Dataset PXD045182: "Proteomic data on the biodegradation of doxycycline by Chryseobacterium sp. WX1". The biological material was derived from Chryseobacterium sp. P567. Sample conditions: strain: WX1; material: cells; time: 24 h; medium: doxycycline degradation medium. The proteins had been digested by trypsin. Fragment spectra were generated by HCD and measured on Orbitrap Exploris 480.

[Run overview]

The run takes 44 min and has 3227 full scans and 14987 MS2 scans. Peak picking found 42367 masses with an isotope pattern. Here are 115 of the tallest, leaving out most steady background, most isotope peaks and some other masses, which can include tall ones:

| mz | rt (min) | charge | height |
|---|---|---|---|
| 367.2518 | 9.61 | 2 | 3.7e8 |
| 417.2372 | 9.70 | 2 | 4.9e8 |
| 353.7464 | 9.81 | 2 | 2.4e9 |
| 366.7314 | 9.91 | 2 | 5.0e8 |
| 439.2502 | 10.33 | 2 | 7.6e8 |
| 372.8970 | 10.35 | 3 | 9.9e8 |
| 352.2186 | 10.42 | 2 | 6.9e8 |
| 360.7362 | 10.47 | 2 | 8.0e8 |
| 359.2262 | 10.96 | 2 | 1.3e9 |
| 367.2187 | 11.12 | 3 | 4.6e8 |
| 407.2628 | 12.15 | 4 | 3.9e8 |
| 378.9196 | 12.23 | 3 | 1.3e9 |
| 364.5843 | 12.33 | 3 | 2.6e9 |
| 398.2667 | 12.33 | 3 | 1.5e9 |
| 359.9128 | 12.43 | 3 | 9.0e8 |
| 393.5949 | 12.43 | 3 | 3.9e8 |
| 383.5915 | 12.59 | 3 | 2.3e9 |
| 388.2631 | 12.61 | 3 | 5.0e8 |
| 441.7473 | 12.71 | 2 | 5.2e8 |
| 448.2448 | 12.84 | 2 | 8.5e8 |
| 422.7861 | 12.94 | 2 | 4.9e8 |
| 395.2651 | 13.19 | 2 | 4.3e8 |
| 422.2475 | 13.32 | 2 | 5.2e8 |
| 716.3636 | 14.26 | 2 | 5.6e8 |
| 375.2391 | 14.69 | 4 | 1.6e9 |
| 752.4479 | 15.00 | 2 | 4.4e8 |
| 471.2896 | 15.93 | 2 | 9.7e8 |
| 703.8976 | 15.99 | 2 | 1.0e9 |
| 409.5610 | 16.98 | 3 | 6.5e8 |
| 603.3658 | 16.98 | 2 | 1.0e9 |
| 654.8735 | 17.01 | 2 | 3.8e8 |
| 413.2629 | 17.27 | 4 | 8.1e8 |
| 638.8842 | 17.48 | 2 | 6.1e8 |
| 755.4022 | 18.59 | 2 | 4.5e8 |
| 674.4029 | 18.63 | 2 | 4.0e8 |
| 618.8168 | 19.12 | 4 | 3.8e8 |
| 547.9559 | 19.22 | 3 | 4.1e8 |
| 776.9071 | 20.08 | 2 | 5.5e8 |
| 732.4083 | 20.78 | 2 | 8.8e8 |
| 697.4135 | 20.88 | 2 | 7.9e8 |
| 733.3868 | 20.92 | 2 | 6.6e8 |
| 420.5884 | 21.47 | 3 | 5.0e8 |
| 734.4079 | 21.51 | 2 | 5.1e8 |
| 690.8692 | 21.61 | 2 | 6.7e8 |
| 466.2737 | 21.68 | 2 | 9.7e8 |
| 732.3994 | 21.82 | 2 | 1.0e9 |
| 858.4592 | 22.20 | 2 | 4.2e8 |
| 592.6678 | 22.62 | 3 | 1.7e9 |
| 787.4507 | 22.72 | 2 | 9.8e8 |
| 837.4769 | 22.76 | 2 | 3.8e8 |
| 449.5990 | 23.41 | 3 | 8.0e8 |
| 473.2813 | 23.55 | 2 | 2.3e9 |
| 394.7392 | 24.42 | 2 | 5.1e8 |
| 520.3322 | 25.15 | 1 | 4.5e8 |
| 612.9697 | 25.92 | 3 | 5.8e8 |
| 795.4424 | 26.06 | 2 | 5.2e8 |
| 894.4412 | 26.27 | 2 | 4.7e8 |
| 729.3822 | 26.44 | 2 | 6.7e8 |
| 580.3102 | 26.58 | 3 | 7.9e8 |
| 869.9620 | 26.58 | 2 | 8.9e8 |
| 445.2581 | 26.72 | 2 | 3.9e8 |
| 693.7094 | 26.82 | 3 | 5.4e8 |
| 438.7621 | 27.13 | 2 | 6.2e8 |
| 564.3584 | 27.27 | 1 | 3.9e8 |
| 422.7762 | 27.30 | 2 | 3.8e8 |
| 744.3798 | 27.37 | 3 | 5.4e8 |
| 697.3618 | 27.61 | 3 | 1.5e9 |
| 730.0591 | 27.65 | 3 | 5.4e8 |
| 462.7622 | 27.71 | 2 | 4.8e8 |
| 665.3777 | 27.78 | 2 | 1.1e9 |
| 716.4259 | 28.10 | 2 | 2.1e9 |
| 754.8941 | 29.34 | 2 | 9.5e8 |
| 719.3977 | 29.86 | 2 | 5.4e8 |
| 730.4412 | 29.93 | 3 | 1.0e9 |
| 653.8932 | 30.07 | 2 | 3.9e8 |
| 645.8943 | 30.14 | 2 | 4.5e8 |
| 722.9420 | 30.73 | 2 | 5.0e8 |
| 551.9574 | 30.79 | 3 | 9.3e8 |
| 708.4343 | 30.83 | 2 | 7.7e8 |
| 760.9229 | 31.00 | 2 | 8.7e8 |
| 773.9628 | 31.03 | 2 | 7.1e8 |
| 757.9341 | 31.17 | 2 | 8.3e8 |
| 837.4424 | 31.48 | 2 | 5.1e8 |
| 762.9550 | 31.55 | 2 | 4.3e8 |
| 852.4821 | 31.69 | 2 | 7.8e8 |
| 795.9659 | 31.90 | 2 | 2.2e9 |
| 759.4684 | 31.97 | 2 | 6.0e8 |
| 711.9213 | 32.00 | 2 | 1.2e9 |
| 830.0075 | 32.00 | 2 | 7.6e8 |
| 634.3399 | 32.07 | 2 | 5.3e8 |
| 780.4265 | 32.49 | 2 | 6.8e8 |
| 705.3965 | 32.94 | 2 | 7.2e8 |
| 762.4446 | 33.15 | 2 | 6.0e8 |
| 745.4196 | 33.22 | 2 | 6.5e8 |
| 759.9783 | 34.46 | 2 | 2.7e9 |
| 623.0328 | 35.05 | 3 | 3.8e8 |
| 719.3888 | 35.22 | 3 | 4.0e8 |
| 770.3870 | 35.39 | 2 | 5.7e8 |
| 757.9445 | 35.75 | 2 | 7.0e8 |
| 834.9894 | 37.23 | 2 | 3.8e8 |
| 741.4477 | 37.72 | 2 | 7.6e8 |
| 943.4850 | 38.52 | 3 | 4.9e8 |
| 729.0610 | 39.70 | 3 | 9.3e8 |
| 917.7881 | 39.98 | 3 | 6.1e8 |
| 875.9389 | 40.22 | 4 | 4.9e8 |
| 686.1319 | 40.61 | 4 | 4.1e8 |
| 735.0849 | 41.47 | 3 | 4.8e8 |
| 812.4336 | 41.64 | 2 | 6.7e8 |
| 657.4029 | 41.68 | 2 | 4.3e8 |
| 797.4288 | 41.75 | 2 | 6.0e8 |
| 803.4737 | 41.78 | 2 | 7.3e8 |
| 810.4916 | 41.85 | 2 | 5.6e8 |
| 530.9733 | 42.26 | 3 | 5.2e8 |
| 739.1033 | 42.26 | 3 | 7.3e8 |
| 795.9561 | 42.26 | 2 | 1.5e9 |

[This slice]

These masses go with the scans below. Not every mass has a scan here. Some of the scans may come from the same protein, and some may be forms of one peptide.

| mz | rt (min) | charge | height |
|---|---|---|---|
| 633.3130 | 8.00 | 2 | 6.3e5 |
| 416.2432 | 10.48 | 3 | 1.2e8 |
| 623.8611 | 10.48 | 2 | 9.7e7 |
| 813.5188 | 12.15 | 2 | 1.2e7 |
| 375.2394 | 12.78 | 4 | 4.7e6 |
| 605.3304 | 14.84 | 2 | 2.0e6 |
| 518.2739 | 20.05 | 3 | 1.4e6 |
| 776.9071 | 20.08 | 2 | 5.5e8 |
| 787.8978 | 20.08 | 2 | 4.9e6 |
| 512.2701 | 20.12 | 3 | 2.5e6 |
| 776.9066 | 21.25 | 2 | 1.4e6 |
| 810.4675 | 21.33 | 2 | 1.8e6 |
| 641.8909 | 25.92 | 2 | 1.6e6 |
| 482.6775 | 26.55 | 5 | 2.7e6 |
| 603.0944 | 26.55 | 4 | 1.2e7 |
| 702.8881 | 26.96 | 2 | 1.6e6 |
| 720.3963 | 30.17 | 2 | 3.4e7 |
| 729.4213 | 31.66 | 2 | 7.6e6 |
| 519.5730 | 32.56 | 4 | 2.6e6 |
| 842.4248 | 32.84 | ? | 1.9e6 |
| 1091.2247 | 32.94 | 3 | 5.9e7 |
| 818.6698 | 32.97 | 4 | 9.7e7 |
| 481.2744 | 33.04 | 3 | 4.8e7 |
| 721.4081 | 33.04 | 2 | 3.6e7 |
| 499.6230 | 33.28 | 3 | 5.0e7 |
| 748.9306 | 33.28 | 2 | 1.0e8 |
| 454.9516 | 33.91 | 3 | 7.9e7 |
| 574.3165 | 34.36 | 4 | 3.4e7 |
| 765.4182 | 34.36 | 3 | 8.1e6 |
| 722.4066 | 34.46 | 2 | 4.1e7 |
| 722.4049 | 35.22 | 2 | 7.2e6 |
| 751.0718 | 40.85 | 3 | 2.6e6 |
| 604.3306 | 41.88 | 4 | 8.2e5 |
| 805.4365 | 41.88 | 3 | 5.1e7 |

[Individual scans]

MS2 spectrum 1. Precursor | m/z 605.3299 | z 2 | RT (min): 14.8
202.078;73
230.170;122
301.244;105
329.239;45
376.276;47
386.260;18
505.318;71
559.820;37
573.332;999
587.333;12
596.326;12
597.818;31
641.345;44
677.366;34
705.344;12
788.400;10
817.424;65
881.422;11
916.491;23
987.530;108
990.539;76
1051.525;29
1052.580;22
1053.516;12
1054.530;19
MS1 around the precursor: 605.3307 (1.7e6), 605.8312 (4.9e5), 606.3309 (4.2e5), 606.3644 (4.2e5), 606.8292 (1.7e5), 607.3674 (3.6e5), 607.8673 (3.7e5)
Interpreted peaks:
| m/z | ion |
|---|---|
| 376.28 | y1 |
| 505.32 | y2 |
| 677.37 | y4 |
| 881.42 | y6 |
| 329.24 | b1 |
| 386.26 | b2 |
| 705.34 | b5 |
| 817.42 | y6-CH4SO |
| 641.35 | b5-CH4SO |
| 301.24 | a1 |
| 573.33 | prec-CH4SO 2+ |
| 596.33 | prec-H2O 2+ |
| 230.17 | intact tag |
Potential peptides: {"(tmt)-VGM(ox)GDEK(tmt)": "90%"}

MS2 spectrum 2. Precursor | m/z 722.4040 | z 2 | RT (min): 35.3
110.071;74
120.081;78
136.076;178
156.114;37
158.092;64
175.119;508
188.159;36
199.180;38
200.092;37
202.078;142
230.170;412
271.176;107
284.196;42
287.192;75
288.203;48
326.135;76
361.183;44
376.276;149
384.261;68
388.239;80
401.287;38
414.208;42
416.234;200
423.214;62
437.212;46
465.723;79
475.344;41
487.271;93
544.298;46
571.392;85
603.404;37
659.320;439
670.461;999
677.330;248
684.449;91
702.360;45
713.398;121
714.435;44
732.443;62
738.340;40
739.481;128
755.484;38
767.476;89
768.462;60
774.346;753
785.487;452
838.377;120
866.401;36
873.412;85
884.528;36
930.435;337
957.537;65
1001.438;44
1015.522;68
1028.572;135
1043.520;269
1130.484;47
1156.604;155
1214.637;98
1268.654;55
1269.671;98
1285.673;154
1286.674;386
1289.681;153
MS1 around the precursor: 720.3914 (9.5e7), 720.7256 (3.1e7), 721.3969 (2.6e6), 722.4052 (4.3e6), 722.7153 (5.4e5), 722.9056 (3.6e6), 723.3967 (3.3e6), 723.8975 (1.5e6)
Interpreted peaks:
| m/z | ion |
|---|---|
| 175.12 | y1 |
| 288.20 | y2 |
| 401.29 | y3 |
| 571.39 | y5 |
| 670.46 | y6 |
| 785.49 | y7 |
| 957.54 | y9 |
| 1028.57 | y10 |
| 287.19 | b1 |
| 416.23 | b2 |
| 487.27 | b3 |
| 544.30 | b4 |
| 659.32 | b5 |
| 774.35 | b6 |
| 873.41 | b7 |
| 930.44 | b8 |
| 1043.52 | b9 |
| 1156.60 | b10 |
| 158.09 | y1-NH3 |
| 271.18 | y2-NH3 |
| 384.26 | y3-NH3 |
| 768.46 | y7-NH3 |
| 388.24 | a2 |
| 1015.52 | a9 |
| 713.40 | prec-H2O 2+ |
| 284.20 | int GLL |
| 230.17 | intact tag |
Potential peptides: {"(tmt)-GEAGDN(deam)VGLLLR": "99%"}

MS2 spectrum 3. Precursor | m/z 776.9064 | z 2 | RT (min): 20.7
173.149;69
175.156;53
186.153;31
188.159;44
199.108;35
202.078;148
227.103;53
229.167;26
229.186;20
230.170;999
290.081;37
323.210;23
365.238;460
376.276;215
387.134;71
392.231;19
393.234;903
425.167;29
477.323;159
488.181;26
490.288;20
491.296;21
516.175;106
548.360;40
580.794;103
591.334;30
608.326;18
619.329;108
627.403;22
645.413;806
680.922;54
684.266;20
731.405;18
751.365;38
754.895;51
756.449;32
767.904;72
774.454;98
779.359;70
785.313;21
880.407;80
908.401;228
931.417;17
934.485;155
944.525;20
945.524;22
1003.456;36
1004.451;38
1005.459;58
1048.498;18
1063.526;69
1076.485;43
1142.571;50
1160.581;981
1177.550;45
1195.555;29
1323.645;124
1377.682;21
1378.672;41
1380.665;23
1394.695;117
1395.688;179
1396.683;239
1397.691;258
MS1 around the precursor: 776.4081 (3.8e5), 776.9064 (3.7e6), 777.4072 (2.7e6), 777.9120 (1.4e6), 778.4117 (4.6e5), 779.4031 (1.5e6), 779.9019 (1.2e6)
Interpreted peaks:
| m/z | ion |
|---|---|
| 376.28 | y1 |
| 477.32 | y2 |
| 548.36 | y3 |
| 645.41 | y4 |
| 323.21 | y4 2+ |
| 774.45 | y5 |
| 934.49 | y6 |
| 1063.53 | y7 |
| 1160.58 | y8 |
| 580.79 | y8 2+ |
| 393.23 | b1 |
| 490.29 | b2 |
| 619.33 | b3 |
| 779.36 | b4 |
| 908.40 | b5 |
| 1005.46 | b6 |
| 1076.49 | b7 |
| 1177.55 | b8 |
| 627.40 | y4-H2O |
| 756.45 | y5-H2O |
| 1142.57 | y8-H2O |
| 365.24 | a1 |
| 591.33 | a3 |
| 751.37 | a4 |
| 880.41 | a5 |
| 1048.50 | a7 |
| 767.90 | prec-H2O 2+ |
| 199.11 | int PE-CO |
| 227.10 | int PE |
| 290.08 | int EC(cam) |
| 387.13 | int PEC(cam) |
| 516.18 | int PEC(cam)E |
| 684.27 | int PEC(cam)EPA |
| 230.17 | intact tag |
Potential peptides: {"(tmt)-YPEC(cam)EPATK(tmt)": "99%"}

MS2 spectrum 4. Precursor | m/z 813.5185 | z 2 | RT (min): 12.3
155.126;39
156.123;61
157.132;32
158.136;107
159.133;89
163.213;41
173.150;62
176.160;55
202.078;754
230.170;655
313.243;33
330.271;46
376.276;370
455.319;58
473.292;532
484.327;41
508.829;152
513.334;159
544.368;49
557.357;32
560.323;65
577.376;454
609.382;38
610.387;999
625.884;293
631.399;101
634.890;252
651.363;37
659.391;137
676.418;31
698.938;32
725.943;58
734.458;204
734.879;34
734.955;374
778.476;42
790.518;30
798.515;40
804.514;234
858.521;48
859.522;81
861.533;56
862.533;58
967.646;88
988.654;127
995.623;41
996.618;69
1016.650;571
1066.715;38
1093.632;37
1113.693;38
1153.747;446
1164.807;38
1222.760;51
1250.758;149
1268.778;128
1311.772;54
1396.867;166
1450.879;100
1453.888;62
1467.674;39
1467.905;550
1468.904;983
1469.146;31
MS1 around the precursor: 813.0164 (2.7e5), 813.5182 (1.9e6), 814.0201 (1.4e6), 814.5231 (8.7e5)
Interpreted peaks:
| m/z | ion |
|---|---|
| 376.28 | y1 |
| 513.33 | y2 |
| 610.39 | y3 |
| 967.65 | y4 |
| 484.33 | y4 2+ |
| 1066.72 | y5 |
| 1153.75 | y6 |
| 577.38 | y6 2+ |
| 1268.78 | y7 |
| 634.89 | y7 2+ |
| 473.29 | b2 |
| 560.32 | b3 |
| 659.39 | b4 |
| 1016.65 | b5 |
| 508.83 | b5 2+ |
| 1113.69 | b6 |
| 557.36 | b6 2+ |
| 1250.76 | b7 |
| 625.88 | b7 2+ |
| 330.27 | a1 |
| 631.40 | a4 |
| 988.65 | a5 |
| 1222.76 | a7 |
| 804.51 | prec-H2O 2+ |
| 455.32 | int K(tmt)P |
| 544.37 | int SVK(tmt) |
| 230.17 | intact tag |
Potential peptides: {"(tmt)-KDSVK(tmt)PHK(tmt)": "70%", "K(tmt)DSVK(tmt)PHK(tmt)": "20%"}

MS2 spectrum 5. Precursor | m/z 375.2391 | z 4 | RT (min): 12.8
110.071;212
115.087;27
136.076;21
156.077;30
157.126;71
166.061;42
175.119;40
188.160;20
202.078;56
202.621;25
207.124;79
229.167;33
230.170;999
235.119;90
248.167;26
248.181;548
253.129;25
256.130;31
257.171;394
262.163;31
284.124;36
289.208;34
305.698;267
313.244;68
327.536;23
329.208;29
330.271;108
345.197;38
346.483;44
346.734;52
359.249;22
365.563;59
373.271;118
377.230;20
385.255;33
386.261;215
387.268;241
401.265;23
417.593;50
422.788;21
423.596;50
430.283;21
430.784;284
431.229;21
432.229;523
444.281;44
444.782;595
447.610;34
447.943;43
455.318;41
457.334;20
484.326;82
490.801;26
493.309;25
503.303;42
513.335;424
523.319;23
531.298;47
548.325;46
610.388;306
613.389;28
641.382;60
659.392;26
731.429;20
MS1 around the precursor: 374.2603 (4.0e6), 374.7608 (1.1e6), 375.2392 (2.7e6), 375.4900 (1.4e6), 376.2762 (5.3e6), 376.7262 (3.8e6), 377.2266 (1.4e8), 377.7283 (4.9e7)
Interpreted peaks:
| m/z | ion |
|---|---|
| 513.34 | y2 |
| 257.17 | y2 2+ |
| 610.39 | y3 |
| 305.70 | y3 2+ |
| 484.33 | y4 2+ |
| 385.26 | y6 3+ |
| 345.20 | b1 |
| 432.23 | b2 |
| 531.30 | b3 |
| 444.78 | b4 2+ |
| 493.31 | b5 2+ |
| 359.25 | y1-NH3 |
| 503.30 | a3 |
| 207.12 | int PH-CO |
| 235.12 | int PH |
| 455.32 | int K(tmt)P |
| 457.33 | int VK(tmt) |
| 110.07 | imm(H) |
| 230.17 | intact tag |
Potential peptides: {"(tmt)-DSVK(tmt)PHK(tmt)": "95%"}

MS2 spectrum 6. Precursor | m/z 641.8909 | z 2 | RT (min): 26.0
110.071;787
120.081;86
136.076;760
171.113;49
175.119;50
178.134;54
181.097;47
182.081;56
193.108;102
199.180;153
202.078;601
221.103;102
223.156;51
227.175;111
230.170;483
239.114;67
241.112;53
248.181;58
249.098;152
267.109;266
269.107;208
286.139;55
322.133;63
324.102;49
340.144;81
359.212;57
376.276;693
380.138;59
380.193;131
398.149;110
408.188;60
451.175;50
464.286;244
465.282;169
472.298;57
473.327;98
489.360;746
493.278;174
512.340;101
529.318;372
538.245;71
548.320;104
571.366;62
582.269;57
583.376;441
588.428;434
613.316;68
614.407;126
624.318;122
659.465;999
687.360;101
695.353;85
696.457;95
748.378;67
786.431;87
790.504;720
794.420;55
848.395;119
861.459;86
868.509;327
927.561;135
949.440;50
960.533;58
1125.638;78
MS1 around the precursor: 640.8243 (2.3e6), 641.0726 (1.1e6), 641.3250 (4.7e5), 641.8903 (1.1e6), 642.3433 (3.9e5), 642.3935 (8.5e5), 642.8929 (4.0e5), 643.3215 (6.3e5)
Interpreted peaks:
| m/z | ion |
|---|---|
| 376.28 | y1 |
| 489.36 | y2 |
| 588.43 | y3 |
| 659.47 | y4 |
| 790.50 | y5 |
| 927.56 | y6 |
| 464.29 | y6 2+ |
| 227.18 | b2 |
| 493.28 | b4 |
| 624.32 | b5 |
| 695.35 | b6 |
| 794.42 | b7 |
| 199.18 | a2 |
| 465.28 | a4 |
| 171.11 | int AV |
| 239.11 | int EH-CO |
| 241.11 | int HM-CO |
| 249.10 | int EH-H2O |
| 267.11 | int EH |
| 269.11 | int HM |
| 340.14 | int HMA |
| 380.14 | int EHM-H2O |
| 380.19 | int LEH |
| 398.15 | int EHM |
| 110.07 | imm(H) |
| 230.17 | intact tag |
Potential peptides: {"ILEHMAVLK(tmt)": "99%"}

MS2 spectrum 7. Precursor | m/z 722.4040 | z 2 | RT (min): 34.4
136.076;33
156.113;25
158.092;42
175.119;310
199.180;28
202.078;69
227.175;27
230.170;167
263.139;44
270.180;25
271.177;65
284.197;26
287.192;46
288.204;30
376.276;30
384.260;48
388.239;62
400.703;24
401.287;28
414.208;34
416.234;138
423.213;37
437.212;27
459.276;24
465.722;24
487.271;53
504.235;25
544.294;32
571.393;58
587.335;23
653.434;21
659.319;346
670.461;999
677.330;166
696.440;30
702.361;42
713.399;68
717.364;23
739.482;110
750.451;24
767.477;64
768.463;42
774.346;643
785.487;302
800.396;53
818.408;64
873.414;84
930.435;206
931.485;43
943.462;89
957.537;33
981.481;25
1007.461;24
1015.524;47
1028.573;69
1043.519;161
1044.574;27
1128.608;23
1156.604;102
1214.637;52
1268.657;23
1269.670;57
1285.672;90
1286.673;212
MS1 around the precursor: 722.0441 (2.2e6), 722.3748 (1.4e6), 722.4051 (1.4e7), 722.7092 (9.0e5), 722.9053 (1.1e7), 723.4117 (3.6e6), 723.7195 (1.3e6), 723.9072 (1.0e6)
Same precursor as scan 2. The peaks in common include scan 2's y1, y2, y3, y5, y6, y7, y9 and y10.
Interpreted peaks:
| m/z | ion |
|---|---|
| 175.12 | y1 |
| 288.20 | y2 |
| 401.29 | y3 |
| 571.39 | y5 |
| 670.46 | y6 |
| 785.49 | y7 |
| 957.54 | y9 |
| 1028.57 | y10 |
| 287.19 | b1 |
| 416.23 | b2 |
| 487.27 | b3 |
| 544.29 | b4 |
| 659.32 | b5 |
| 774.35 | b6 |
| 873.41 | b7 |
| 930.44 | b8 |
| 1043.52 | b9 |
| 1156.60 | b10 |
| 158.09 | y1-NH3 |
| 271.18 | y2-NH3 |
| 384.26 | y3-NH3 |
| 653.43 | y6-NH3 |
| 768.46 | y7-NH3 |
| 388.24 | a2 |
| 459.28 | a3 |
| 1015.52 | a9 |
| 1128.61 | a10 |
| 713.40 | prec-H2O 2+ |
| 199.18 | int LL-CO |
| 227.18 | int LL |
| 270.18 | int VGL |
| 284.20 | int GLL |
| 230.17 | intact tag |
Potential peptides: {"(tmt)-GEAGDN(deam)VGLLLR": "99%"}

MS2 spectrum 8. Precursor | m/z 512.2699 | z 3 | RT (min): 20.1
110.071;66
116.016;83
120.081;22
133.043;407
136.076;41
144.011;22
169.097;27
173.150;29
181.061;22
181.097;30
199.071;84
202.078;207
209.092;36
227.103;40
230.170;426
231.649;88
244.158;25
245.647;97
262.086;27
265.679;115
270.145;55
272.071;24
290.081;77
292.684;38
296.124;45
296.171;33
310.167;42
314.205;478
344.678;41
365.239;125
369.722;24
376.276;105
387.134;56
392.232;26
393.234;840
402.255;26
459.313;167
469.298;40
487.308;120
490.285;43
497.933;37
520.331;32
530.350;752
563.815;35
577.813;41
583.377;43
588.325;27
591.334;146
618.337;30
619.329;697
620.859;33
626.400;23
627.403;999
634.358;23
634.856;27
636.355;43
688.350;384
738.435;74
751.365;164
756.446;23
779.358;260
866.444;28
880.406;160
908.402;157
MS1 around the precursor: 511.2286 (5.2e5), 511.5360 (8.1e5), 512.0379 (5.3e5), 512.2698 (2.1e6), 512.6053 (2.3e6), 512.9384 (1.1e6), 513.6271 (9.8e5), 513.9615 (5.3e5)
Against scan 3, the neutral mass is about 18.01 Da lighter. The peaks in common include scan 3's b1, b2, b3, b4, b5 and y1. Shifted by that mass, divided by the ion's charge: scan 3's y2 to 459.31, y3 to 530.35, y4 to 627.40, y4 2+ to 314.21, y5 to 756.45.
Interpreted peaks:
| m/z | ion |
|---|---|
| 376.28 | y1 |
| 459.31 | y2 |
| 530.35 | y3 |
| 265.68 | y3 2+ |
| 627.40 | y4 |
| 314.21 | y4 2+ |
| 756.45 | y5 |
| 393.23 | b1 |
| 490.29 | b2 |
| 619.33 | b3 |
| 779.36 | b4 |
| 908.40 | b5 |
| 738.44 | y5-H2O |
| 369.72 | y5-H2O 2+ |
| 365.24 | a1 |
| 591.33 | a3 |
| 751.37 | a4 |
| 880.41 | a5 |
| 169.10 | int PA |
| 209.09 | int PE-H2O |
| 227.10 | int PE |
| 262.09 | int EC(cam)-CO |
| 272.07 | int EC(cam)-H2O |
| 290.08 | int EC(cam) |
| 387.13 | int PEC(cam) |
| 133.04 | imm(C(cam)) |
| 136.08 | imm(Y) |
| 230.17 | intact tag |
Potential peptides: {"(tmt)-YPEC(cam)EPAT(-h2o)K(tmt)": "90%"}

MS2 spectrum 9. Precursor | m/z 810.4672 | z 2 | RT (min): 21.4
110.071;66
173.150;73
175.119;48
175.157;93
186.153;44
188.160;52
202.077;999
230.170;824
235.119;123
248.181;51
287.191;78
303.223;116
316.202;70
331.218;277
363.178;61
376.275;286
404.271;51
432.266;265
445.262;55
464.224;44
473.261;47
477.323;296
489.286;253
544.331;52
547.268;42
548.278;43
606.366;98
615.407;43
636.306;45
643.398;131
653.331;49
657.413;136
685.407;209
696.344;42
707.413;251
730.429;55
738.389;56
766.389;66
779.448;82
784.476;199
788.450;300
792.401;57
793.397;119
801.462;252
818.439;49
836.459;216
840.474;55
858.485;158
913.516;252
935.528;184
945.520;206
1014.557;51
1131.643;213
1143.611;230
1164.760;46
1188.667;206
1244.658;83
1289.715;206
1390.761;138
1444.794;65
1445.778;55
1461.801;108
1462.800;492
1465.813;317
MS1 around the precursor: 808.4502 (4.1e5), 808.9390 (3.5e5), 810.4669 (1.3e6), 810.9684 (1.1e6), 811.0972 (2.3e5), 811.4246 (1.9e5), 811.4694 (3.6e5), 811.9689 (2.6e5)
Interpreted peaks:
| m/z | ion |
|---|---|
| 376.28 | y1 |
| 477.32 | y2 |
| 606.37 | y3 |
| 707.41 | y4 |
| 836.46 | y5 |
| 935.53 | y6 |
| 1131.64 | y8 |
| 1188.67 | y9 |
| 1289.72 | y10 |
| 331.22 | b1 |
| 432.27 | b2 |
| 489.29 | b3 |
| 685.41 | b5 |
| 784.48 | b6 |
| 913.52 | b7 |
| 1143.61 | b9 |
| 1244.66 | b10 |
| 818.44 | y5-H2O |
| 303.22 | a1 |
| 404.27 | a2 |
| 657.41 | a5 |
| 801.46 | prec-H2O 2+ |
| 230.17 | intact tag |
Potential peptides: {"(tmt)-TTGPVVETETK(tmt)": "99%"}

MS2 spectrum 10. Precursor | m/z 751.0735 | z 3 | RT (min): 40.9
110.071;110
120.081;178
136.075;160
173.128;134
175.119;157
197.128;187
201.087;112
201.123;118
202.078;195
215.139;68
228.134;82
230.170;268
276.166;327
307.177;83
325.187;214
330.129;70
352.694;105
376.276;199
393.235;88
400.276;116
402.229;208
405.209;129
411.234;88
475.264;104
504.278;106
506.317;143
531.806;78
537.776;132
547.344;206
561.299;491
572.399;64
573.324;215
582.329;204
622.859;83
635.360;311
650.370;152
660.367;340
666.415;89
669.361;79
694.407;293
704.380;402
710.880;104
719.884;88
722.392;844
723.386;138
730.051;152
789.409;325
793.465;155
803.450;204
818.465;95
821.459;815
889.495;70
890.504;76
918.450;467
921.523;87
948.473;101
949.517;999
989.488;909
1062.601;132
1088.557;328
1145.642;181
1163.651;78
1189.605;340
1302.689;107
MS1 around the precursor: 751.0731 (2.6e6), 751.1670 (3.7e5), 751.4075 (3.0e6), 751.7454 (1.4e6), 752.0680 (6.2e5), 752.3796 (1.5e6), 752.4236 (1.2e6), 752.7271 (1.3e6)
Interpreted peaks:
| m/z | ion |
|---|---|
| 175.12 | y1 |
| 276.17 | y2 |
| 405.21 | y3 |
| 504.28 | y4 |
| 561.30 | y5 |
| 660.37 | y6 |
| 789.41 | y7 |
| 918.45 | y8 |
| 989.49 | y9 |
| 1088.56 | y10 |
| 1189.61 | y11 |
| 1302.69 | y12 |
| 393.24 | b1 |
| 506.32 | b2 |
| 635.36 | b3 |
| 722.39 | b4 |
| 821.46 | b5 |
| 949.52 | b6 |
| 1062.60 | b7 |
| 1163.65 | b8 |
| 704.38 | b4-H2O |
| 803.45 | b5-H2O |
| 1145.64 | b8-H2O |
| 793.47 | a5 |
| 921.52 | a6 |
| 173.13 | int TV-CO |
| 197.13 | int IT-H2O |
| 201.09 | int AE |
| 201.12 | int TV |
| 215.14 | int IT |
| 228.13 | int VQ |
| 330.13 | int AEE |
| 136.08 | imm(Y) |
| 230.17 | intact tag |
Potential peptides: {"(tmt)-YIESVQITVAEEVGVETR": "99%"}

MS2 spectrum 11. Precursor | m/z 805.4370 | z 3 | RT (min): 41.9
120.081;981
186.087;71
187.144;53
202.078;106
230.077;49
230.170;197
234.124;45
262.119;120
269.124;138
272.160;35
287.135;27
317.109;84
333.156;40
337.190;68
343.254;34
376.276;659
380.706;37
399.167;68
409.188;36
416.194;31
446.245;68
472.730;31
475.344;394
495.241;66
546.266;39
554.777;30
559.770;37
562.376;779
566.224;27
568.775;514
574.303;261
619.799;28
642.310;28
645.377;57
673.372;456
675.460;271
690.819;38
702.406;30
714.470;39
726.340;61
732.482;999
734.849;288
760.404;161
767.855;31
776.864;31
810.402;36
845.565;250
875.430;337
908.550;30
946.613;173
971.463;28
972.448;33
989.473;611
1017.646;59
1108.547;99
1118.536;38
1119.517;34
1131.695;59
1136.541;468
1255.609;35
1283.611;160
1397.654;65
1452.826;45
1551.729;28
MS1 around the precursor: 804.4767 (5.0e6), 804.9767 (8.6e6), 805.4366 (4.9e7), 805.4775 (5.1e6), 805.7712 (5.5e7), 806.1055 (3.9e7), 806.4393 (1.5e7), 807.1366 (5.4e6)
Interpreted peaks:
| m/z | ion |
|---|---|
| 376.28 | y1 |
| 475.34 | y2 |
| 562.38 | y3 |
| 675.46 | y4 |
| 732.48 | y5 |
| 845.57 | y6 |
| 946.61 | y7 |
| 1017.65 | y8 |
| 1131.70 | y9 |
| 446.25 | b2 |
| 574.30 | b3 |
| 673.37 | b4 |
| 760.40 | b5 |
| 875.43 | b6 |
| 989.47 | b7 |
| 1136.54 | b8 |
| 1283.61 | b9 |
| 1397.65 | b10 |
| 714.47 | y5-H2O |
| 971.46 | b7-H2O |
| 972.45 | b7-NH3 |
| 1118.54 | b8-H2O |
| 1119.52 | b8-NH3 |
| 1551.73 | b12-H2O |
| 645.38 | a4 |
| 1108.55 | a8 |
| 1255.61 | a9 |
| 186.09 | int NA |
| 230.08 | int DN |
| 234.12 | int NF-CO |
| 262.12 | int NF |
| 269.12 | int NAT-H2O |
| 272.16 | int TLG |
| 287.14 | int NAT |
| 317.11 | int SDN |
| 333.16 | int FNA |
| 409.19 | int NFF |
| 120.08 | imm(F) |
| 230.17 | intact tag |
Potential peptides: {"(tmt)-SEQVSDNFFNATLGLSVK(tmt)": "99%"}

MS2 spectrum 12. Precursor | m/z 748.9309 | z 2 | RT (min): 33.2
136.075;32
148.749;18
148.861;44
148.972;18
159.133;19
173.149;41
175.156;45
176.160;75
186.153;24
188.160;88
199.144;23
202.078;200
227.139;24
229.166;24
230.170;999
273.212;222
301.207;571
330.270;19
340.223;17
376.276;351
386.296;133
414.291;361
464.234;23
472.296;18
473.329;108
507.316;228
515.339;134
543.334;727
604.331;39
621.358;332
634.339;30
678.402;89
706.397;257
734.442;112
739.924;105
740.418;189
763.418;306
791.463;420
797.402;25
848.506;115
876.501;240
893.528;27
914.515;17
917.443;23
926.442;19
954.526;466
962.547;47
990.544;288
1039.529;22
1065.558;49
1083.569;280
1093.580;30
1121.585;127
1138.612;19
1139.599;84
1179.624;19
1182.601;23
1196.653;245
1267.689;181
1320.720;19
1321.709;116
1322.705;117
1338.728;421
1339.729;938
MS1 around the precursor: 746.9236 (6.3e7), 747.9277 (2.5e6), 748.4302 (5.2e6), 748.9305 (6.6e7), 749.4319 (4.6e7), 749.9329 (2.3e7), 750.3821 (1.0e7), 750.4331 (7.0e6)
Interpreted peaks:
| m/z | ion |
|---|---|
| 376.28 | y1 |
| 507.32 | y2 |
| 621.36 | y3 |
| 734.44 | y4 |
| 791.46 | y5 |
| 954.53 | y6 |
| 1083.57 | y7 |
| 1196.65 | y8 |
| 301.21 | b1 |
| 414.29 | b2 |
| 543.33 | b3 |
| 706.40 | b4 |
| 763.42 | b5 |
| 876.50 | b6 |
| 990.54 | b7 |
| 1121.59 | b8 |
| 604.33 | y3-NH3 |
| 1065.56 | y7-H2O |
| 1179.62 | y8-NH3 |
| 273.21 | a1 |
| 386.30 | a2 |
| 515.34 | a3 |
| 678.40 | a4 |
| 848.51 | a6 |
| 962.55 | a7 |
| 739.92 | prec-H2O 2+ |
| 740.42 | prec-NH3 2+ |
| 136.08 | imm(Y) |
| 230.17 | intact tag |
Potential peptides: {"(tmt)-ALEYGLNMK(tmt)": "99%"}

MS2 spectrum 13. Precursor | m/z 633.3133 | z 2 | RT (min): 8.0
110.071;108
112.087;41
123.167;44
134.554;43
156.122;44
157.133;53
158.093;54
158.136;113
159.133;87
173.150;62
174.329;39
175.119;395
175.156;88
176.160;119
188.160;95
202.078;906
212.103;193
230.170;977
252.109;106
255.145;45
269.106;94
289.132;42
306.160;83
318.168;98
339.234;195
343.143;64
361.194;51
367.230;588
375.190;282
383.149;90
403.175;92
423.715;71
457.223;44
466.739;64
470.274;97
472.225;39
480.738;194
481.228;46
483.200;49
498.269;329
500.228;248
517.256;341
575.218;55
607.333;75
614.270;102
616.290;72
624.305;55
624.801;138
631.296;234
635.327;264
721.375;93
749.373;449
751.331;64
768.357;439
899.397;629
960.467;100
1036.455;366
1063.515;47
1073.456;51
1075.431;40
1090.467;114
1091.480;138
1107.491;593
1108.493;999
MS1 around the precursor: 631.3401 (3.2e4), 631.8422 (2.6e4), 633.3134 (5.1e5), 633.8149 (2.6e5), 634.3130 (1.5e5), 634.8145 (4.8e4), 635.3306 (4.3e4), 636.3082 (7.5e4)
Interpreted peaks:
| m/z | ion |
|---|---|
| 175.12 | y1 |
| 306.16 | y2 |
| 517.26 | y4 |
| 631.30 | y5 |
| 768.36 | y6 |
| 899.40 | y7 |
| 367.23 | b1 |
| 498.27 | b2 |
| 635.33 | b3 |
| 749.37 | b4 |
| 375.19 | b4 2+ |
| 423.72 | b5 2+ |
| 960.47 | b6 |
| 480.74 | b6 2+ |
| 158.09 | y1-NH3 |
| 289.13 | y2-NH3 |
| 403.18 | y3-NH3 |
| 500.23 | y4-NH3 |
| 614.27 | y5-NH3 |
| 751.33 | y6-NH3 |
| 472.23 | b6-NH3 2+ |
| 339.23 | a1 |
| 470.27 | a2 |
| 607.33 | a3 |
| 721.38 | a4 |
| 624.31 | prec-H2O 2+ |
| 624.80 | prec-NH3 2+ |
| 212.10 | int NP |
| 252.11 | int HN |
| 269.11 | int MH |
| 343.14 | int PNM |
| 383.15 | int MHN |
| 110.07 | imm(H) |
| 112.09 | imm(R-NH3) |
| 230.17 | intact tag |
Potential peptides: {"(tmt)-HMHNPNMR": "99%"}

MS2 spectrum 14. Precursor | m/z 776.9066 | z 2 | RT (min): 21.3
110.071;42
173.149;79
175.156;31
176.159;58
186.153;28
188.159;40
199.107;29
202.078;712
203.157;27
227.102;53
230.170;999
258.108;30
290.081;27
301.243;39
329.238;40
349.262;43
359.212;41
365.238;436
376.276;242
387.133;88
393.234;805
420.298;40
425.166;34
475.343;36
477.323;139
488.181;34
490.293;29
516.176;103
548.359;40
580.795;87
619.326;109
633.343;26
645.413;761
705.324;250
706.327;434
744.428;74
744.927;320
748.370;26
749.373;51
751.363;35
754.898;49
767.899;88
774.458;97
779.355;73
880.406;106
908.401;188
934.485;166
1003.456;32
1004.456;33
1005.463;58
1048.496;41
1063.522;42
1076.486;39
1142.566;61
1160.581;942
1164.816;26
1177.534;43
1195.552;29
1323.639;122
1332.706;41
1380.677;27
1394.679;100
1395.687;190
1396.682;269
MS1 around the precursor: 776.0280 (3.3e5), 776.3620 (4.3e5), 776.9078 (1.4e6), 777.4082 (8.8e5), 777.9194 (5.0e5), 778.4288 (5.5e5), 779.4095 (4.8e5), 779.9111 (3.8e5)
Same precursor as scan 3. Recurring here: that scan's y2, y3, y4, y5, y6, y7, y8 and y8 2+.
Interpreted peaks:
| m/z | ion |
|---|---|
| 376.28 | y1 |
| 477.32 | y2 |
| 548.36 | y3 |
| 645.41 | y4 |
| 774.46 | y5 |
| 934.49 | y6 |
| 1063.52 | y7 |
| 1160.58 | y8 |
| 580.80 | y8 2+ |
| 393.23 | b1 |
| 490.29 | b2 |
| 619.33 | b3 |
| 779.36 | b4 |
| 908.40 | b5 |
| 1005.46 | b6 |
| 1076.49 | b7 |
| 1177.53 | b8 |
| 1142.57 | y8-H2O |
| 365.24 | a1 |
| 751.36 | a4 |
| 880.41 | a5 |
| 1048.50 | a7 |
| 767.90 | prec-H2O 2+ |
| 199.11 | int PE-CO |
| 227.10 | int PE |
| 290.08 | int EC(cam) |
| 387.13 | int PEC(cam) |
| 516.18 | int PEC(cam)E |
| 230.17 | intact tag |
Potential peptides: {"(tmt)-YPEC(cam)EPATK(tmt)": "99%"}

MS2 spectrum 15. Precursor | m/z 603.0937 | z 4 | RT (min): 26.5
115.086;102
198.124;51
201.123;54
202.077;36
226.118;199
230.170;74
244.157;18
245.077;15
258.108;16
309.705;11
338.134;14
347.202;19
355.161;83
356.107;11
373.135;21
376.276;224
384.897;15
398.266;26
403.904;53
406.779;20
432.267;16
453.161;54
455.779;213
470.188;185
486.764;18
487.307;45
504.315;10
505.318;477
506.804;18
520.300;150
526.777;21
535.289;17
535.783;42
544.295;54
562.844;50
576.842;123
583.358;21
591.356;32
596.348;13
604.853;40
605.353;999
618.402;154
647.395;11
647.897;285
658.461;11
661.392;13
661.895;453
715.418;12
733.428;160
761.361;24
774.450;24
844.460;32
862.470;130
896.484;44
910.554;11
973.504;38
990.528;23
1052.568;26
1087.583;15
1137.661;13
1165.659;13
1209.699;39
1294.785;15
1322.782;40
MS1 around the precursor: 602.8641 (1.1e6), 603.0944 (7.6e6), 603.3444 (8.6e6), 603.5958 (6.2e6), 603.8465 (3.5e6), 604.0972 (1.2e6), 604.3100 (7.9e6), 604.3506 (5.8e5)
Interpreted peaks:
| m/z | ion |
|---|---|
| 376.28 | y1 |
| 505.32 | y2 |
| 618.40 | y3 |
| 309.71 | y3 2+ |
| 733.43 | y4 |
| 862.47 | y5 |
| 990.53 | y6 |
| 1087.58 | y7 |
| 544.30 | y7 2+ |
| 658.46 | b2 |
| 398.27 | b3 2+ |
| 910.55 | b4 |
| 455.78 | b4 2+ |
| 520.30 | b5 2+ |
| 347.20 | b5 3+ |
| 576.84 | b6 2+ |
| 384.90 | b6 3+ |
| 1209.70 | b7 |
| 605.35 | b7 2+ |
| 403.90 | b7 3+ |
| 1322.78 | b8 |
| 661.90 | b8 2+ |
| 774.45 | b10 2+ |
| 896.48 | b12 2+ |
| 487.31 | y2-H2O |
| 244.16 | y2-H2O 2+ |
| 715.42 | y4-H2O |
| 844.46 | y5-H2O |
| 973.50 | y6-NH3 |
| 486.76 | y6-H2O 2+ |
| 535.29 | y7-H2O 2+ |
| 535.78 | y7-NH3 2+ |
| 596.35 | b7-H2O 2+ |
| 1294.79 | a8 |
| 198.12 | int PQ-CO |
| 226.12 | int PQ |
| 245.08 | int DE |
| 258.11 | int QE |
| 355.16 | int PQE |
| 373.14 | int QED |
| 470.19 | int PQED |
| 230.17 | intact tag |
Potential peptides: {"(tmt)-AK(tmt)HDELGIPQEDIEK(tmt)": "99%"}

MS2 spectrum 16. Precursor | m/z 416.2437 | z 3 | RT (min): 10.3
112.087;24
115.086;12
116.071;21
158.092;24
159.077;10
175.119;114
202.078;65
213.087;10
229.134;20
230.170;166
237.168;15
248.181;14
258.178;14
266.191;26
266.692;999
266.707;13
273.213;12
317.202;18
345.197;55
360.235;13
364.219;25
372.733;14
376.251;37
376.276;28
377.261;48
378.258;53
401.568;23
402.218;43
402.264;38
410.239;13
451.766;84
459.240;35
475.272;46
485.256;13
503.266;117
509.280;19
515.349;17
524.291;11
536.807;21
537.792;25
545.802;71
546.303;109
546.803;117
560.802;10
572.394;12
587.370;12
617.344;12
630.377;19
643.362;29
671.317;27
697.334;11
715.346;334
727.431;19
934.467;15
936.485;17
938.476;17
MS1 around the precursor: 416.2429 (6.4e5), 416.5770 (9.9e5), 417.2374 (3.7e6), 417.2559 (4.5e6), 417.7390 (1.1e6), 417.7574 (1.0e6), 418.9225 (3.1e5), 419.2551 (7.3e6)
Interpreted peaks:
| m/z | ion |
|---|---|
| 175.12 | y1 |
| 266.69 | y2 2+ |
| 372.73 | y4 2+ |
| 451.77 | y6 2+ |
| 345.20 | b1 |
| 402.22 | b2 |
| 503.27 | b3 |
| 715.35 | b5 |
| 536.81 | b6 2+ |
| 158.09 | y1-NH3 |
| 515.35 | y2-NH3 |
| 258.18 | y2-NH3 2+ |
| 630.38 | y3-NH3 |
| 727.43 | y4-NH3 |
| 364.22 | y4-NH3 2+ |
| 485.26 | b3-H2O |
| 697.33 | b5-H2O |
| 317.20 | a1 |
| 475.27 | a3 |
| 410.24 | prec-H2O 3+ |
| 159.08 | int GT |
| 213.09 | int PD |
| 112.09 | imm(R-NH3) |
| 230.17 | intact tag |
Potential peptides: {"(tmt)-DGTPDK(tmt)R": "98%"}

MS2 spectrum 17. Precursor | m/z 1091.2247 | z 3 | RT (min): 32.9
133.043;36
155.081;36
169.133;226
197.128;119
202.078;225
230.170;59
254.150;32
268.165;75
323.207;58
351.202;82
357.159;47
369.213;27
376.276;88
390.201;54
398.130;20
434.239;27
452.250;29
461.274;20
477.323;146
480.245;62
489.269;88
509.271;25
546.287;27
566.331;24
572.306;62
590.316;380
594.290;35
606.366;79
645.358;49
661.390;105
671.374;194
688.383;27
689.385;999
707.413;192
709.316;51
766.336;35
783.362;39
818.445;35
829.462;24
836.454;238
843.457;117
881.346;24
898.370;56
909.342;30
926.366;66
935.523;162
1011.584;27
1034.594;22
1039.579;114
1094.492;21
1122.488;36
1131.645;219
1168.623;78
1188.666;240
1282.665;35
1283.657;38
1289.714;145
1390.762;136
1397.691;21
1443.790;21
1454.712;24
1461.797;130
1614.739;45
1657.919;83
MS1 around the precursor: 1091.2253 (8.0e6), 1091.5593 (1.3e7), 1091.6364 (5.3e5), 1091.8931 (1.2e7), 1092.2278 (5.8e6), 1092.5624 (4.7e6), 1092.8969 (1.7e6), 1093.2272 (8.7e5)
Against scan 9, the neutral mass is about 1651.73 Da heavier. Shared peaks include that scan's y2, y3, y4, y5, y6, y8, y9 and y10.
Interpreted peaks:
| m/z | ion |
|---|---|
| 376.28 | y1 |
| 477.32 | y2 |
| 606.37 | y3 |
| 707.41 | y4 |
| 836.45 | y5 |
| 935.52 | y6 |
| 1034.59 | y7 |
| 1131.65 | y8 |
| 566.33 | y8 2+ |
| 1188.67 | y9 |
| 1289.71 | y10 |
| 645.36 | y10 2+ |
| 1390.76 | y11 |
| 1461.80 | y12 |
| 1657.92 | y14 |
| 829.46 | y14 2+ |
| 390.20 | b1 |
| 489.27 | b2 |
| 590.32 | b3 |
| 689.39 | b4 |
| 843.46 | b6 |
| 1039.58 | b8 |
| 1168.62 | b9 |
| 1282.67 | b10 |
| 1397.69 | b11 |
| 1454.71 | b12 |
| 1614.74 | b13 |
| 818.45 | y5-H2O |
| 1443.79 | y12-H2O |
| 572.31 | b3-H2O |
| 671.37 | b4-H2O |
| 461.27 | a2 |
| 661.39 | a4 |
| 1011.58 | a8 |
| 155.08 | int PG |
| 169.13 | int VP-CO |
| 197.13 | int VP |
| 254.15 | int VPG |
| 268.17 | int PVA |
| 351.20 | int VPGP |
| 357.16 | int C(cam)PV |
| 369.21 | int PVAT |
| 480.25 | int PGPVE |
| 594.29 | int PGPVEN |
| 133.04 | imm(C(cam)) |
| 230.17 | intact tag |
Potential peptides: {"(tmt)-C(cam)VTVPGPVENN(deam)GC(cam)PVATTGPVVETETK(tmt)": "90%", "(tmt)-C(cam)VTVPGPVEN(deam)NGC(cam)PVATTGPVVETETK(tmt)": "5%"}

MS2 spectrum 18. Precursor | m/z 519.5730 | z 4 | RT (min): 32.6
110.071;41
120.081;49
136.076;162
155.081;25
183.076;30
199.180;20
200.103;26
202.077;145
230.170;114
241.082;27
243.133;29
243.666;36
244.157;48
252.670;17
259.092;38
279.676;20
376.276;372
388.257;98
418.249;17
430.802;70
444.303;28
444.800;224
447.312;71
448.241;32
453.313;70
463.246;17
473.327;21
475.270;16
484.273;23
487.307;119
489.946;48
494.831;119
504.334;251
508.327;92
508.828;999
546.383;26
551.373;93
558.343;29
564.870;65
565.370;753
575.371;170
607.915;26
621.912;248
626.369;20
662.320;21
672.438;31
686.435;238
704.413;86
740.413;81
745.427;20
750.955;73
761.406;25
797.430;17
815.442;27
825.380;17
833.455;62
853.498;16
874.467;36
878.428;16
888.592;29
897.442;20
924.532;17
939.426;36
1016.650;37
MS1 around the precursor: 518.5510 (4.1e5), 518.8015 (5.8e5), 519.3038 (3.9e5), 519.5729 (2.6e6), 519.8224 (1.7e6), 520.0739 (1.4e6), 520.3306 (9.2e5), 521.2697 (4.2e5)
Interpreted peaks:
| m/z | ion |
|---|---|
| 376.28 | y1 |
| 504.33 | y2 |
| 252.67 | y2 2+ |
| 575.37 | y3 |
| 704.41 | y4 |
| 833.46 | y5 |
| 388.26 | b3 2+ |
| 888.59 | b4 |
| 444.80 | b4 2+ |
| 1016.65 | b5 |
| 508.83 | b5 2+ |
| 565.37 | b6 2+ |
| 621.91 | b7 2+ |
| 686.44 | b8 2+ |
| 750.96 | b9 2+ |
| 487.31 | y2-NH3 |
| 244.16 | y2-NH3 2+ |
| 558.34 | y3-NH3 |
| 279.68 | y3-NH3 2+ |
| 815.44 | y5-H2O |
| 200.10 | int AQ |
| 241.08 | int EE-H2O |
| 243.13 | int LE |
| 259.09 | int EE |
| 484.27 | int QLLE |
| 230.17 | intact tag |
Potential peptides: {"(tmt)-K(tmt)TSIQLLEEAQK(tmt)": "99%"}

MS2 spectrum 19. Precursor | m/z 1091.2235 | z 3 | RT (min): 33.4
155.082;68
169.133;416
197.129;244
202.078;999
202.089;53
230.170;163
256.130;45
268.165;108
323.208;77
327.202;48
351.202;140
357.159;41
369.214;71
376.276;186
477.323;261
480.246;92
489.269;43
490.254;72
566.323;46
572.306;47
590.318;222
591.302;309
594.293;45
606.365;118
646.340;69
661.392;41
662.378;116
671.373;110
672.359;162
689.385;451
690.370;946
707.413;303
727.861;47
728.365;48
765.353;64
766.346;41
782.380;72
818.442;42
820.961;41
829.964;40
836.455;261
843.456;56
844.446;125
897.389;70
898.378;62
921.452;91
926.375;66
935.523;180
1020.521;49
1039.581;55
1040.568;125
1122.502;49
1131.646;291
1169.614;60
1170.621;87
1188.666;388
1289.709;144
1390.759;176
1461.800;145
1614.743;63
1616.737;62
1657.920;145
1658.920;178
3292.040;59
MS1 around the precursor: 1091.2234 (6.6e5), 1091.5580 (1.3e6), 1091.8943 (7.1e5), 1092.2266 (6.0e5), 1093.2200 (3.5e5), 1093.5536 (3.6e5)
The same precursor as scan 17. The peaks in common include scan 17's y6, y8, y8 2+, y9, y10, y11, y12 and y14.
Interpreted peaks:
| m/z | ion |
|---|---|
| 376.28 | y1 |
| 477.32 | y2 |
| 606.37 | y3 |
| 707.41 | y4 |
| 836.46 | y5 |
| 935.52 | y6 |
| 1131.65 | y8 |
| 566.32 | y8 2+ |
| 1188.67 | y9 |
| 1289.71 | y10 |
| 1390.76 | y11 |
| 1461.80 | y12 |
| 1657.92 | y14 |
| 489.27 | b2 |
| 590.32 | b3 |
| 689.39 | b4 |
| 843.46 | b6 |
| 1039.58 | b8 |
| 1614.74 | b13 |
| 818.44 | y5-H2O |
| 572.31 | b3-H2O |
| 671.37 | b4-H2O |
| 661.39 | a4 |
| 256.13 | int TGP |
| 268.17 | int PVA |
| 351.20 | int VPGP |
| 357.16 | int C(cam)PV |
| 369.21 | int PVAT |
| 480.25 | int PGPVE |
| 230.17 | intact tag |
| 1658.92 | y14 M+1 |
Potential peptides: {"(tmt)-C(cam)VTVPGPVENN(deam)GC(cam)PVATTGPVVETETK(tmt)": "75%", "(tmt)-C(cam)VTVPGPVEN(deam)NGC(cam)PVATTGPVVETETK(tmt)": "15%"}

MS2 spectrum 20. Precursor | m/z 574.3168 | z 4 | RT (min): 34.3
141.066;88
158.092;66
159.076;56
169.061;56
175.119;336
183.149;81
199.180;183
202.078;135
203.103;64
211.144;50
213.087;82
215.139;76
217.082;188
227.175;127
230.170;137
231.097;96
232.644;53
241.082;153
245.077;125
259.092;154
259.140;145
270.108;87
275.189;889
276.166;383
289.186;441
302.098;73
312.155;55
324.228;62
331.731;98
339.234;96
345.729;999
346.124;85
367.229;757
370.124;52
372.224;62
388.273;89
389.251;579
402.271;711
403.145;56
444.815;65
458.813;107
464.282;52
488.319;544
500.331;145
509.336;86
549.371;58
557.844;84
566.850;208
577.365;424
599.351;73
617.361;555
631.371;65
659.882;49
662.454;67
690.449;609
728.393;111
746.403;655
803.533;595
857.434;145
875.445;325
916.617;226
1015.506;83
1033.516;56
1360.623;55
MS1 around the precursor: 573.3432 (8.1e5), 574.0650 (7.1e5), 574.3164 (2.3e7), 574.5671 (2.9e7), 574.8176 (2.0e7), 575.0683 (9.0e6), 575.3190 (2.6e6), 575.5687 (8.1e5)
Interpreted peaks:
| m/z | ion |
|---|---|
| 175.12 | y1 |
| 276.17 | y2 |
| 389.25 | y3 |
| 488.32 | y4 |
| 617.36 | y5 |
| 746.40 | y6 |
| 875.45 | y7 |
| 1033.52 | y9 |
| 367.23 | b1 |
| 464.28 | b2 |
| 232.64 | b2 2+ |
| 577.37 | b3 |
| 289.19 | b3 2+ |
| 690.45 | b4 |
| 345.73 | b4 2+ |
| 803.53 | b5 |
| 402.27 | b5 2+ |
| 916.62 | b6 |
| 458.81 | b6 2+ |
| 509.34 | b7 2+ |
| 566.85 | b8 2+ |
| 631.37 | b9 2+ |
| 659.88 | b10 2+ |
| 158.09 | y1-NH3 |
| 259.14 | y2-NH3 |
| 372.22 | y3-NH3 |
| 599.35 | y5-H2O |
| 728.39 | y6-H2O |
| 857.43 | y7-H2O |
| 1015.51 | y9-H2O |
| 1360.62 | y12-H2O |
| 500.33 | b7-H2O 2+ |
| 557.84 | b8-H2O 2+ |
| 339.23 | a1 |
| 549.37 | a3 |
| 662.45 | a4 |
| 141.07 | int GT-H2O |
| 159.08 | int GT |
| 183.15 | int PL-CO |
| 199.18 | int LL-CO |
| 203.10 | int TE-CO |
| 211.14 | int PL |
| 213.09 | int TE-H2O |
| 215.14 | int IT |
| 217.08 | int TD |
| 227.18 | int LL |
| 231.10 | int TE |
| 241.08 | int EE-H2O |
| 245.08 | int DE |
| 259.09 | int EE |
| 302.10 | int DEG |
| 324.23 | int PLL |
| 346.12 | int TDE |
| 403.15 | int TDEG |
| 230.17 | intact tag |
Potential peptides: {"(tmt)-HPLLLITDEGTEEEVITR": "99%"}

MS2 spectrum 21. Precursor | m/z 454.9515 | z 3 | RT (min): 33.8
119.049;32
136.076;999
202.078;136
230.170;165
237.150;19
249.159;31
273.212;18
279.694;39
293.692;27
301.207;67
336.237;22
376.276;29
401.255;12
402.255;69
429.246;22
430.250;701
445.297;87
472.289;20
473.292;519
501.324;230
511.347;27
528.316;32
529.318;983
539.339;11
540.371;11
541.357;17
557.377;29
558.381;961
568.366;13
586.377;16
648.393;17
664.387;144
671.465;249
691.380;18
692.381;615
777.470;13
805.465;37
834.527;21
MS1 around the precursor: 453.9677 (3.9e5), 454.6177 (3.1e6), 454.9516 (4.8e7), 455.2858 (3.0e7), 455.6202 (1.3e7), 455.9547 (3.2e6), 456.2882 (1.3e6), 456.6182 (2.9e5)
Interpreted peaks:
| m/z | ion |
|---|---|
| 376.28 | y1 |
| 445.30 | y2 |
| 558.38 | y3 |
| 279.69 | y3 2+ |
| 671.47 | y4 |
| 336.24 | y4 2+ |
| 834.53 | y5 |
| 301.21 | b1 |
| 430.25 | b2 |
| 529.32 | b3 |
| 692.38 | b4 |
| 805.47 | b5 |
| 540.37 | y3-H2O |
| 541.36 | y3-NH3 |
| 273.21 | a1 |
| 402.26 | a2 |
| 501.32 | a3 |
| 664.39 | a4 |
| 777.47 | a5 |
| 136.08 | imm(Y) |
| 230.17 | intact tag |
Potential peptides: {"(tmt)-AEVYILS(-h2o)K(tmt)": "90%"}

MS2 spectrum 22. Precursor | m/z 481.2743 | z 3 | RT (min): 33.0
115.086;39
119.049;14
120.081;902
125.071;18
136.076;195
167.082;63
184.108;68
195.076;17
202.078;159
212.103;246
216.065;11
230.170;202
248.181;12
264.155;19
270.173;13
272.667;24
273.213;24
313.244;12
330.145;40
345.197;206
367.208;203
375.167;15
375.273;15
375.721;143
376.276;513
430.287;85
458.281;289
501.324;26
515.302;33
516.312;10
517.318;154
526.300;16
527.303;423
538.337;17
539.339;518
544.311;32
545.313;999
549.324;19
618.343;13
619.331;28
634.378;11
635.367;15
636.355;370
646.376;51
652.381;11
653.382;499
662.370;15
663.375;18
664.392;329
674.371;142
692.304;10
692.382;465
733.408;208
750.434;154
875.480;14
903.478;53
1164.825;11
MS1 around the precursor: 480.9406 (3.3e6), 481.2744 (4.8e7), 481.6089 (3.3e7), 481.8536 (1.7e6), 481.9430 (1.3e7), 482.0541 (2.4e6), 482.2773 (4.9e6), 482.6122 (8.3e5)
Interpreted peaks:
| m/z | ion |
|---|---|
| 376.28 | y1 |
| 539.34 | y2 |
| 270.17 | y2 2+ |
| 653.38 | y3 |
| 750.43 | y4 |
| 375.72 | y4 2+ |
| 345.20 | b1 |
| 458.28 | b2 |
| 545.31 | b3 |
| 692.38 | b4 |
| 903.48 | b6 |
| 635.37 | y3-H2O |
| 636.36 | y3-NH3 |
| 733.41 | y4-NH3 |
| 367.21 | y4-NH3 2+ |
| 527.30 | b3-H2O |
| 674.37 | b4-H2O |
| 430.29 | a2 |
| 517.32 | a3 |
| 875.48 | a6 |
| 184.11 | int PN-CO |
| 212.10 | int PN |
| 375.17 | int PNY |
| 120.08 | imm(F) |
| 136.08 | imm(Y) |
| 230.17 | intact tag |
Potential peptides: {"(tmt)-DLSFPNYK(tmt)": "99%"}

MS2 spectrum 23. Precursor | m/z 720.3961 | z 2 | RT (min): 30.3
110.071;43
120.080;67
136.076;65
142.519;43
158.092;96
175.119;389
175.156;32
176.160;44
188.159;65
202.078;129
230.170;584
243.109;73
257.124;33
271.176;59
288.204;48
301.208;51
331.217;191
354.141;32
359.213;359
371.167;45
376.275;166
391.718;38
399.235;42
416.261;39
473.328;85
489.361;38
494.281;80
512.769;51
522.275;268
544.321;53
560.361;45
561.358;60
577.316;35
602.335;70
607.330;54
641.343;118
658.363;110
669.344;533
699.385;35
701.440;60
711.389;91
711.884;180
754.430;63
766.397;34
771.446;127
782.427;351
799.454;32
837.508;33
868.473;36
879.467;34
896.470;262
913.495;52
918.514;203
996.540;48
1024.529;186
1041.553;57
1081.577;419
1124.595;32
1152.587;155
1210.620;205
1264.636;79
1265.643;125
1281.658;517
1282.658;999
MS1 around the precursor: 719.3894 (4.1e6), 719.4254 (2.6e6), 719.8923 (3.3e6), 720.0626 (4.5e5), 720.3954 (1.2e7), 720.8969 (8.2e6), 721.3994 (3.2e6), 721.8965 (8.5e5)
Interpreted peaks:
| m/z | ion |
|---|---|
| 175.12 | y1 |
| 288.20 | y2 |
| 416.26 | y3 |
| 544.32 | y4 |
| 658.36 | y5 |
| 771.45 | y6 |
| 918.51 | y7 |
| 1081.58 | y8 |
| 359.21 | b1 |
| 522.28 | b2 |
| 669.34 | b3 |
| 782.43 | b4 |
| 896.47 | b5 |
| 1024.53 | b6 |
| 1152.59 | b7 |
| 158.09 | y1-NH3 |
| 271.18 | y2-NH3 |
| 399.24 | y3-NH3 |
| 331.22 | a1 |
| 494.28 | a2 |
| 641.34 | a3 |
| 754.43 | a4 |
| 868.47 | a5 |
| 996.54 | a6 |
| 1124.60 | a7 |
| 711.39 | prec-H2O 2+ |
| 711.88 | prec-NH3 2+ |
| 243.11 | int NQ |
| 257.12 | int QQ |
| 371.17 | int NQQ |
| 120.08 | imm(F) |
| 136.08 | imm(Y) |
| 230.17 | intact tag |
Potential peptides: {"(tmt)-EYFLNQQIR": "99%"}

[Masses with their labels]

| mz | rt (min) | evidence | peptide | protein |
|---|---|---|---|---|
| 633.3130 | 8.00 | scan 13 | (tmt)-HMHNPNMR | DUF2892 domain-containing protein (A0AAD1DXQ9) |
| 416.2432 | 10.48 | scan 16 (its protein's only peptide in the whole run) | (tmt)-DGTPDK(tmt)R | Uncharacterized protein (A0A411DRC1) (rests on one peptide) |
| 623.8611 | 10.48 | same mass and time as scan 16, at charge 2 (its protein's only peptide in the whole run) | (tmt)-DGTPDK(tmt)R | Uncharacterized protein (A0A411DRC1) (rests on one peptide) |
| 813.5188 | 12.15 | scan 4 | (tmt)-KDSVK(tmt)PHK(tmt) (site uncertain) | tuf |
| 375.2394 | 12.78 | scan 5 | (tmt)-DSVK(tmt)PHK(tmt) | tuf |
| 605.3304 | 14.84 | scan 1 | (tmt)-VGM(ox)GDEK(tmt) | tuf |
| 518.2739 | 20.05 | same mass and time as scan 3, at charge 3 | (tmt)-YPEC(cam)EPATK(tmt) | OmpA family protein (A0A411DK60) |
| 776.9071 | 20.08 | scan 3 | (tmt)-YPEC(cam)EPATK(tmt) | OmpA family protein (A0A411DK60) |
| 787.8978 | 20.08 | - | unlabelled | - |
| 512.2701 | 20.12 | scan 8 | (tmt)-YPEC(cam)EPAT(-h2o)K(tmt) | OmpA family protein (A0A411DK60) |
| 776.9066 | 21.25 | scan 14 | (tmt)-YPEC(cam)EPATK(tmt) | OmpA family protein (A0A411DK60) |
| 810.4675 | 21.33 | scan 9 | (tmt)-TTGPVVETETK(tmt) | OmpA family protein (A0A411DK60) |
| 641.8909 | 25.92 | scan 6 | ILEHMAVLK(tmt) | lon |
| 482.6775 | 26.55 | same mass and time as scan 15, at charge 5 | (tmt)-AK(tmt)HDELGIPQEDIEK(tmt) | lon |
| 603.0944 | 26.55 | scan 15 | (tmt)-AK(tmt)HDELGIPQEDIEK(tmt) | lon |
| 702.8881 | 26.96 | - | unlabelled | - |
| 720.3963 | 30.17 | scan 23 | (tmt)-EYFLNQQIR | lon |
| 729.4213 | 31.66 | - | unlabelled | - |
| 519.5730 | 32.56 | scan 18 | (tmt)-K(tmt)TSIQLLEEAQK(tmt) | lon |
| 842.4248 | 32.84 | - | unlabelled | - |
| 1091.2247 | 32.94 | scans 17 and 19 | (tmt)-C(cam)VTVPGPVENN(deam)GC(cam)PVATTGPVVETETK(tmt) (site uncertain) | OmpA family protein (A0A411DK60) |
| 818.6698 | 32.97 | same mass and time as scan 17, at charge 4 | (tmt)-C(cam)VTVPGPVENN(deam)GC(cam)PVATTGPVVETETK(tmt) (site uncertain) | OmpA family protein (A0A411DK60) |
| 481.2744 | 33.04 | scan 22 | (tmt)-DLSFPNYK(tmt) | zwf |
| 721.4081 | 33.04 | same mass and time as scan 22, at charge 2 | (tmt)-DLSFPNYK(tmt) | zwf |
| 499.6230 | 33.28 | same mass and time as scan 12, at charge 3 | (tmt)-ALEYGLNMK(tmt) | DUF2892 domain-containing protein (A0AAD1DXQ9) |
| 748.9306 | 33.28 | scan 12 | (tmt)-ALEYGLNMK(tmt) | DUF2892 domain-containing protein (A0AAD1DXQ9) |
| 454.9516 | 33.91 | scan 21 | (tmt)-AEVYILS(-h2o)K(tmt) | tuf |
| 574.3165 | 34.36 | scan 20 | (tmt)-HPLLLITDEGTEEEVITR | MBL fold metallo-hydrolase (A0A411DP71) |
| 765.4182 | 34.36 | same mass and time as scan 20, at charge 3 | (tmt)-HPLLLITDEGTEEEVITR | MBL fold metallo-hydrolase (A0A411DP71) |
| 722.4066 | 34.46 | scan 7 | (tmt)-GEAGDN(deam)VGLLLR | tuf |
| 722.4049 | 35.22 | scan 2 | (tmt)-GEAGDN(deam)VGLLLR | tuf |
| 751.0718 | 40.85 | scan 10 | (tmt)-YIESVQITVAEEVGVETR | zwf |
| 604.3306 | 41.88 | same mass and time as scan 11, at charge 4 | (tmt)-SEQVSDNFFNATLGLSVK(tmt) | OmpA family protein (A0A411DK60) |
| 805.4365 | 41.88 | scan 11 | (tmt)-SEQVSDNFFNATLGLSVK(tmt) | OmpA family protein (A0A411DK60) |

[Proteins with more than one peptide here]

- Scans 1, 2, 4, 5, 7 and 21: 5 peptides of Elongation factor Tu (tuf, A0A0N0ZV85, Chryseobacterium indologenes). These scans cover residues 246-252, 270-281, 297-304 and 308-315 of its 395 residues.
- Scans 3, 8, 9, 11, 14, 17 and 19: 4 peptides of OmpA family protein (EU348_05925, A0A411DK60, Chryseobacterium indologenes). These scans cover residues 243-260, 341-367 and 454-462 of its 479 residues.
- Scans 6, 15, 18 and 23: 4 peptides of Lon protease (lon, A0A411DP11, Chryseobacterium indologenes). These scans cover residues 64-75, 258-266, 363-371 and 675-689 of its 801 residues.
- Scans 10 and 22: 2 peptides of Glucose-6-phosphate 1-dehydrogenase (zwf, A0A411DHJ7, Chryseobacterium indologenes). These scans cover residues 213-230 and 465-472 of its 493 residues.
- Scans 12 and 13: 2 peptides of DUF2892 domain-containing protein (EG352_18820, A0AAD1DXQ9, Chryseobacterium indologenes). These scans cover residues 110-118 and 176-183 of its 189 residues.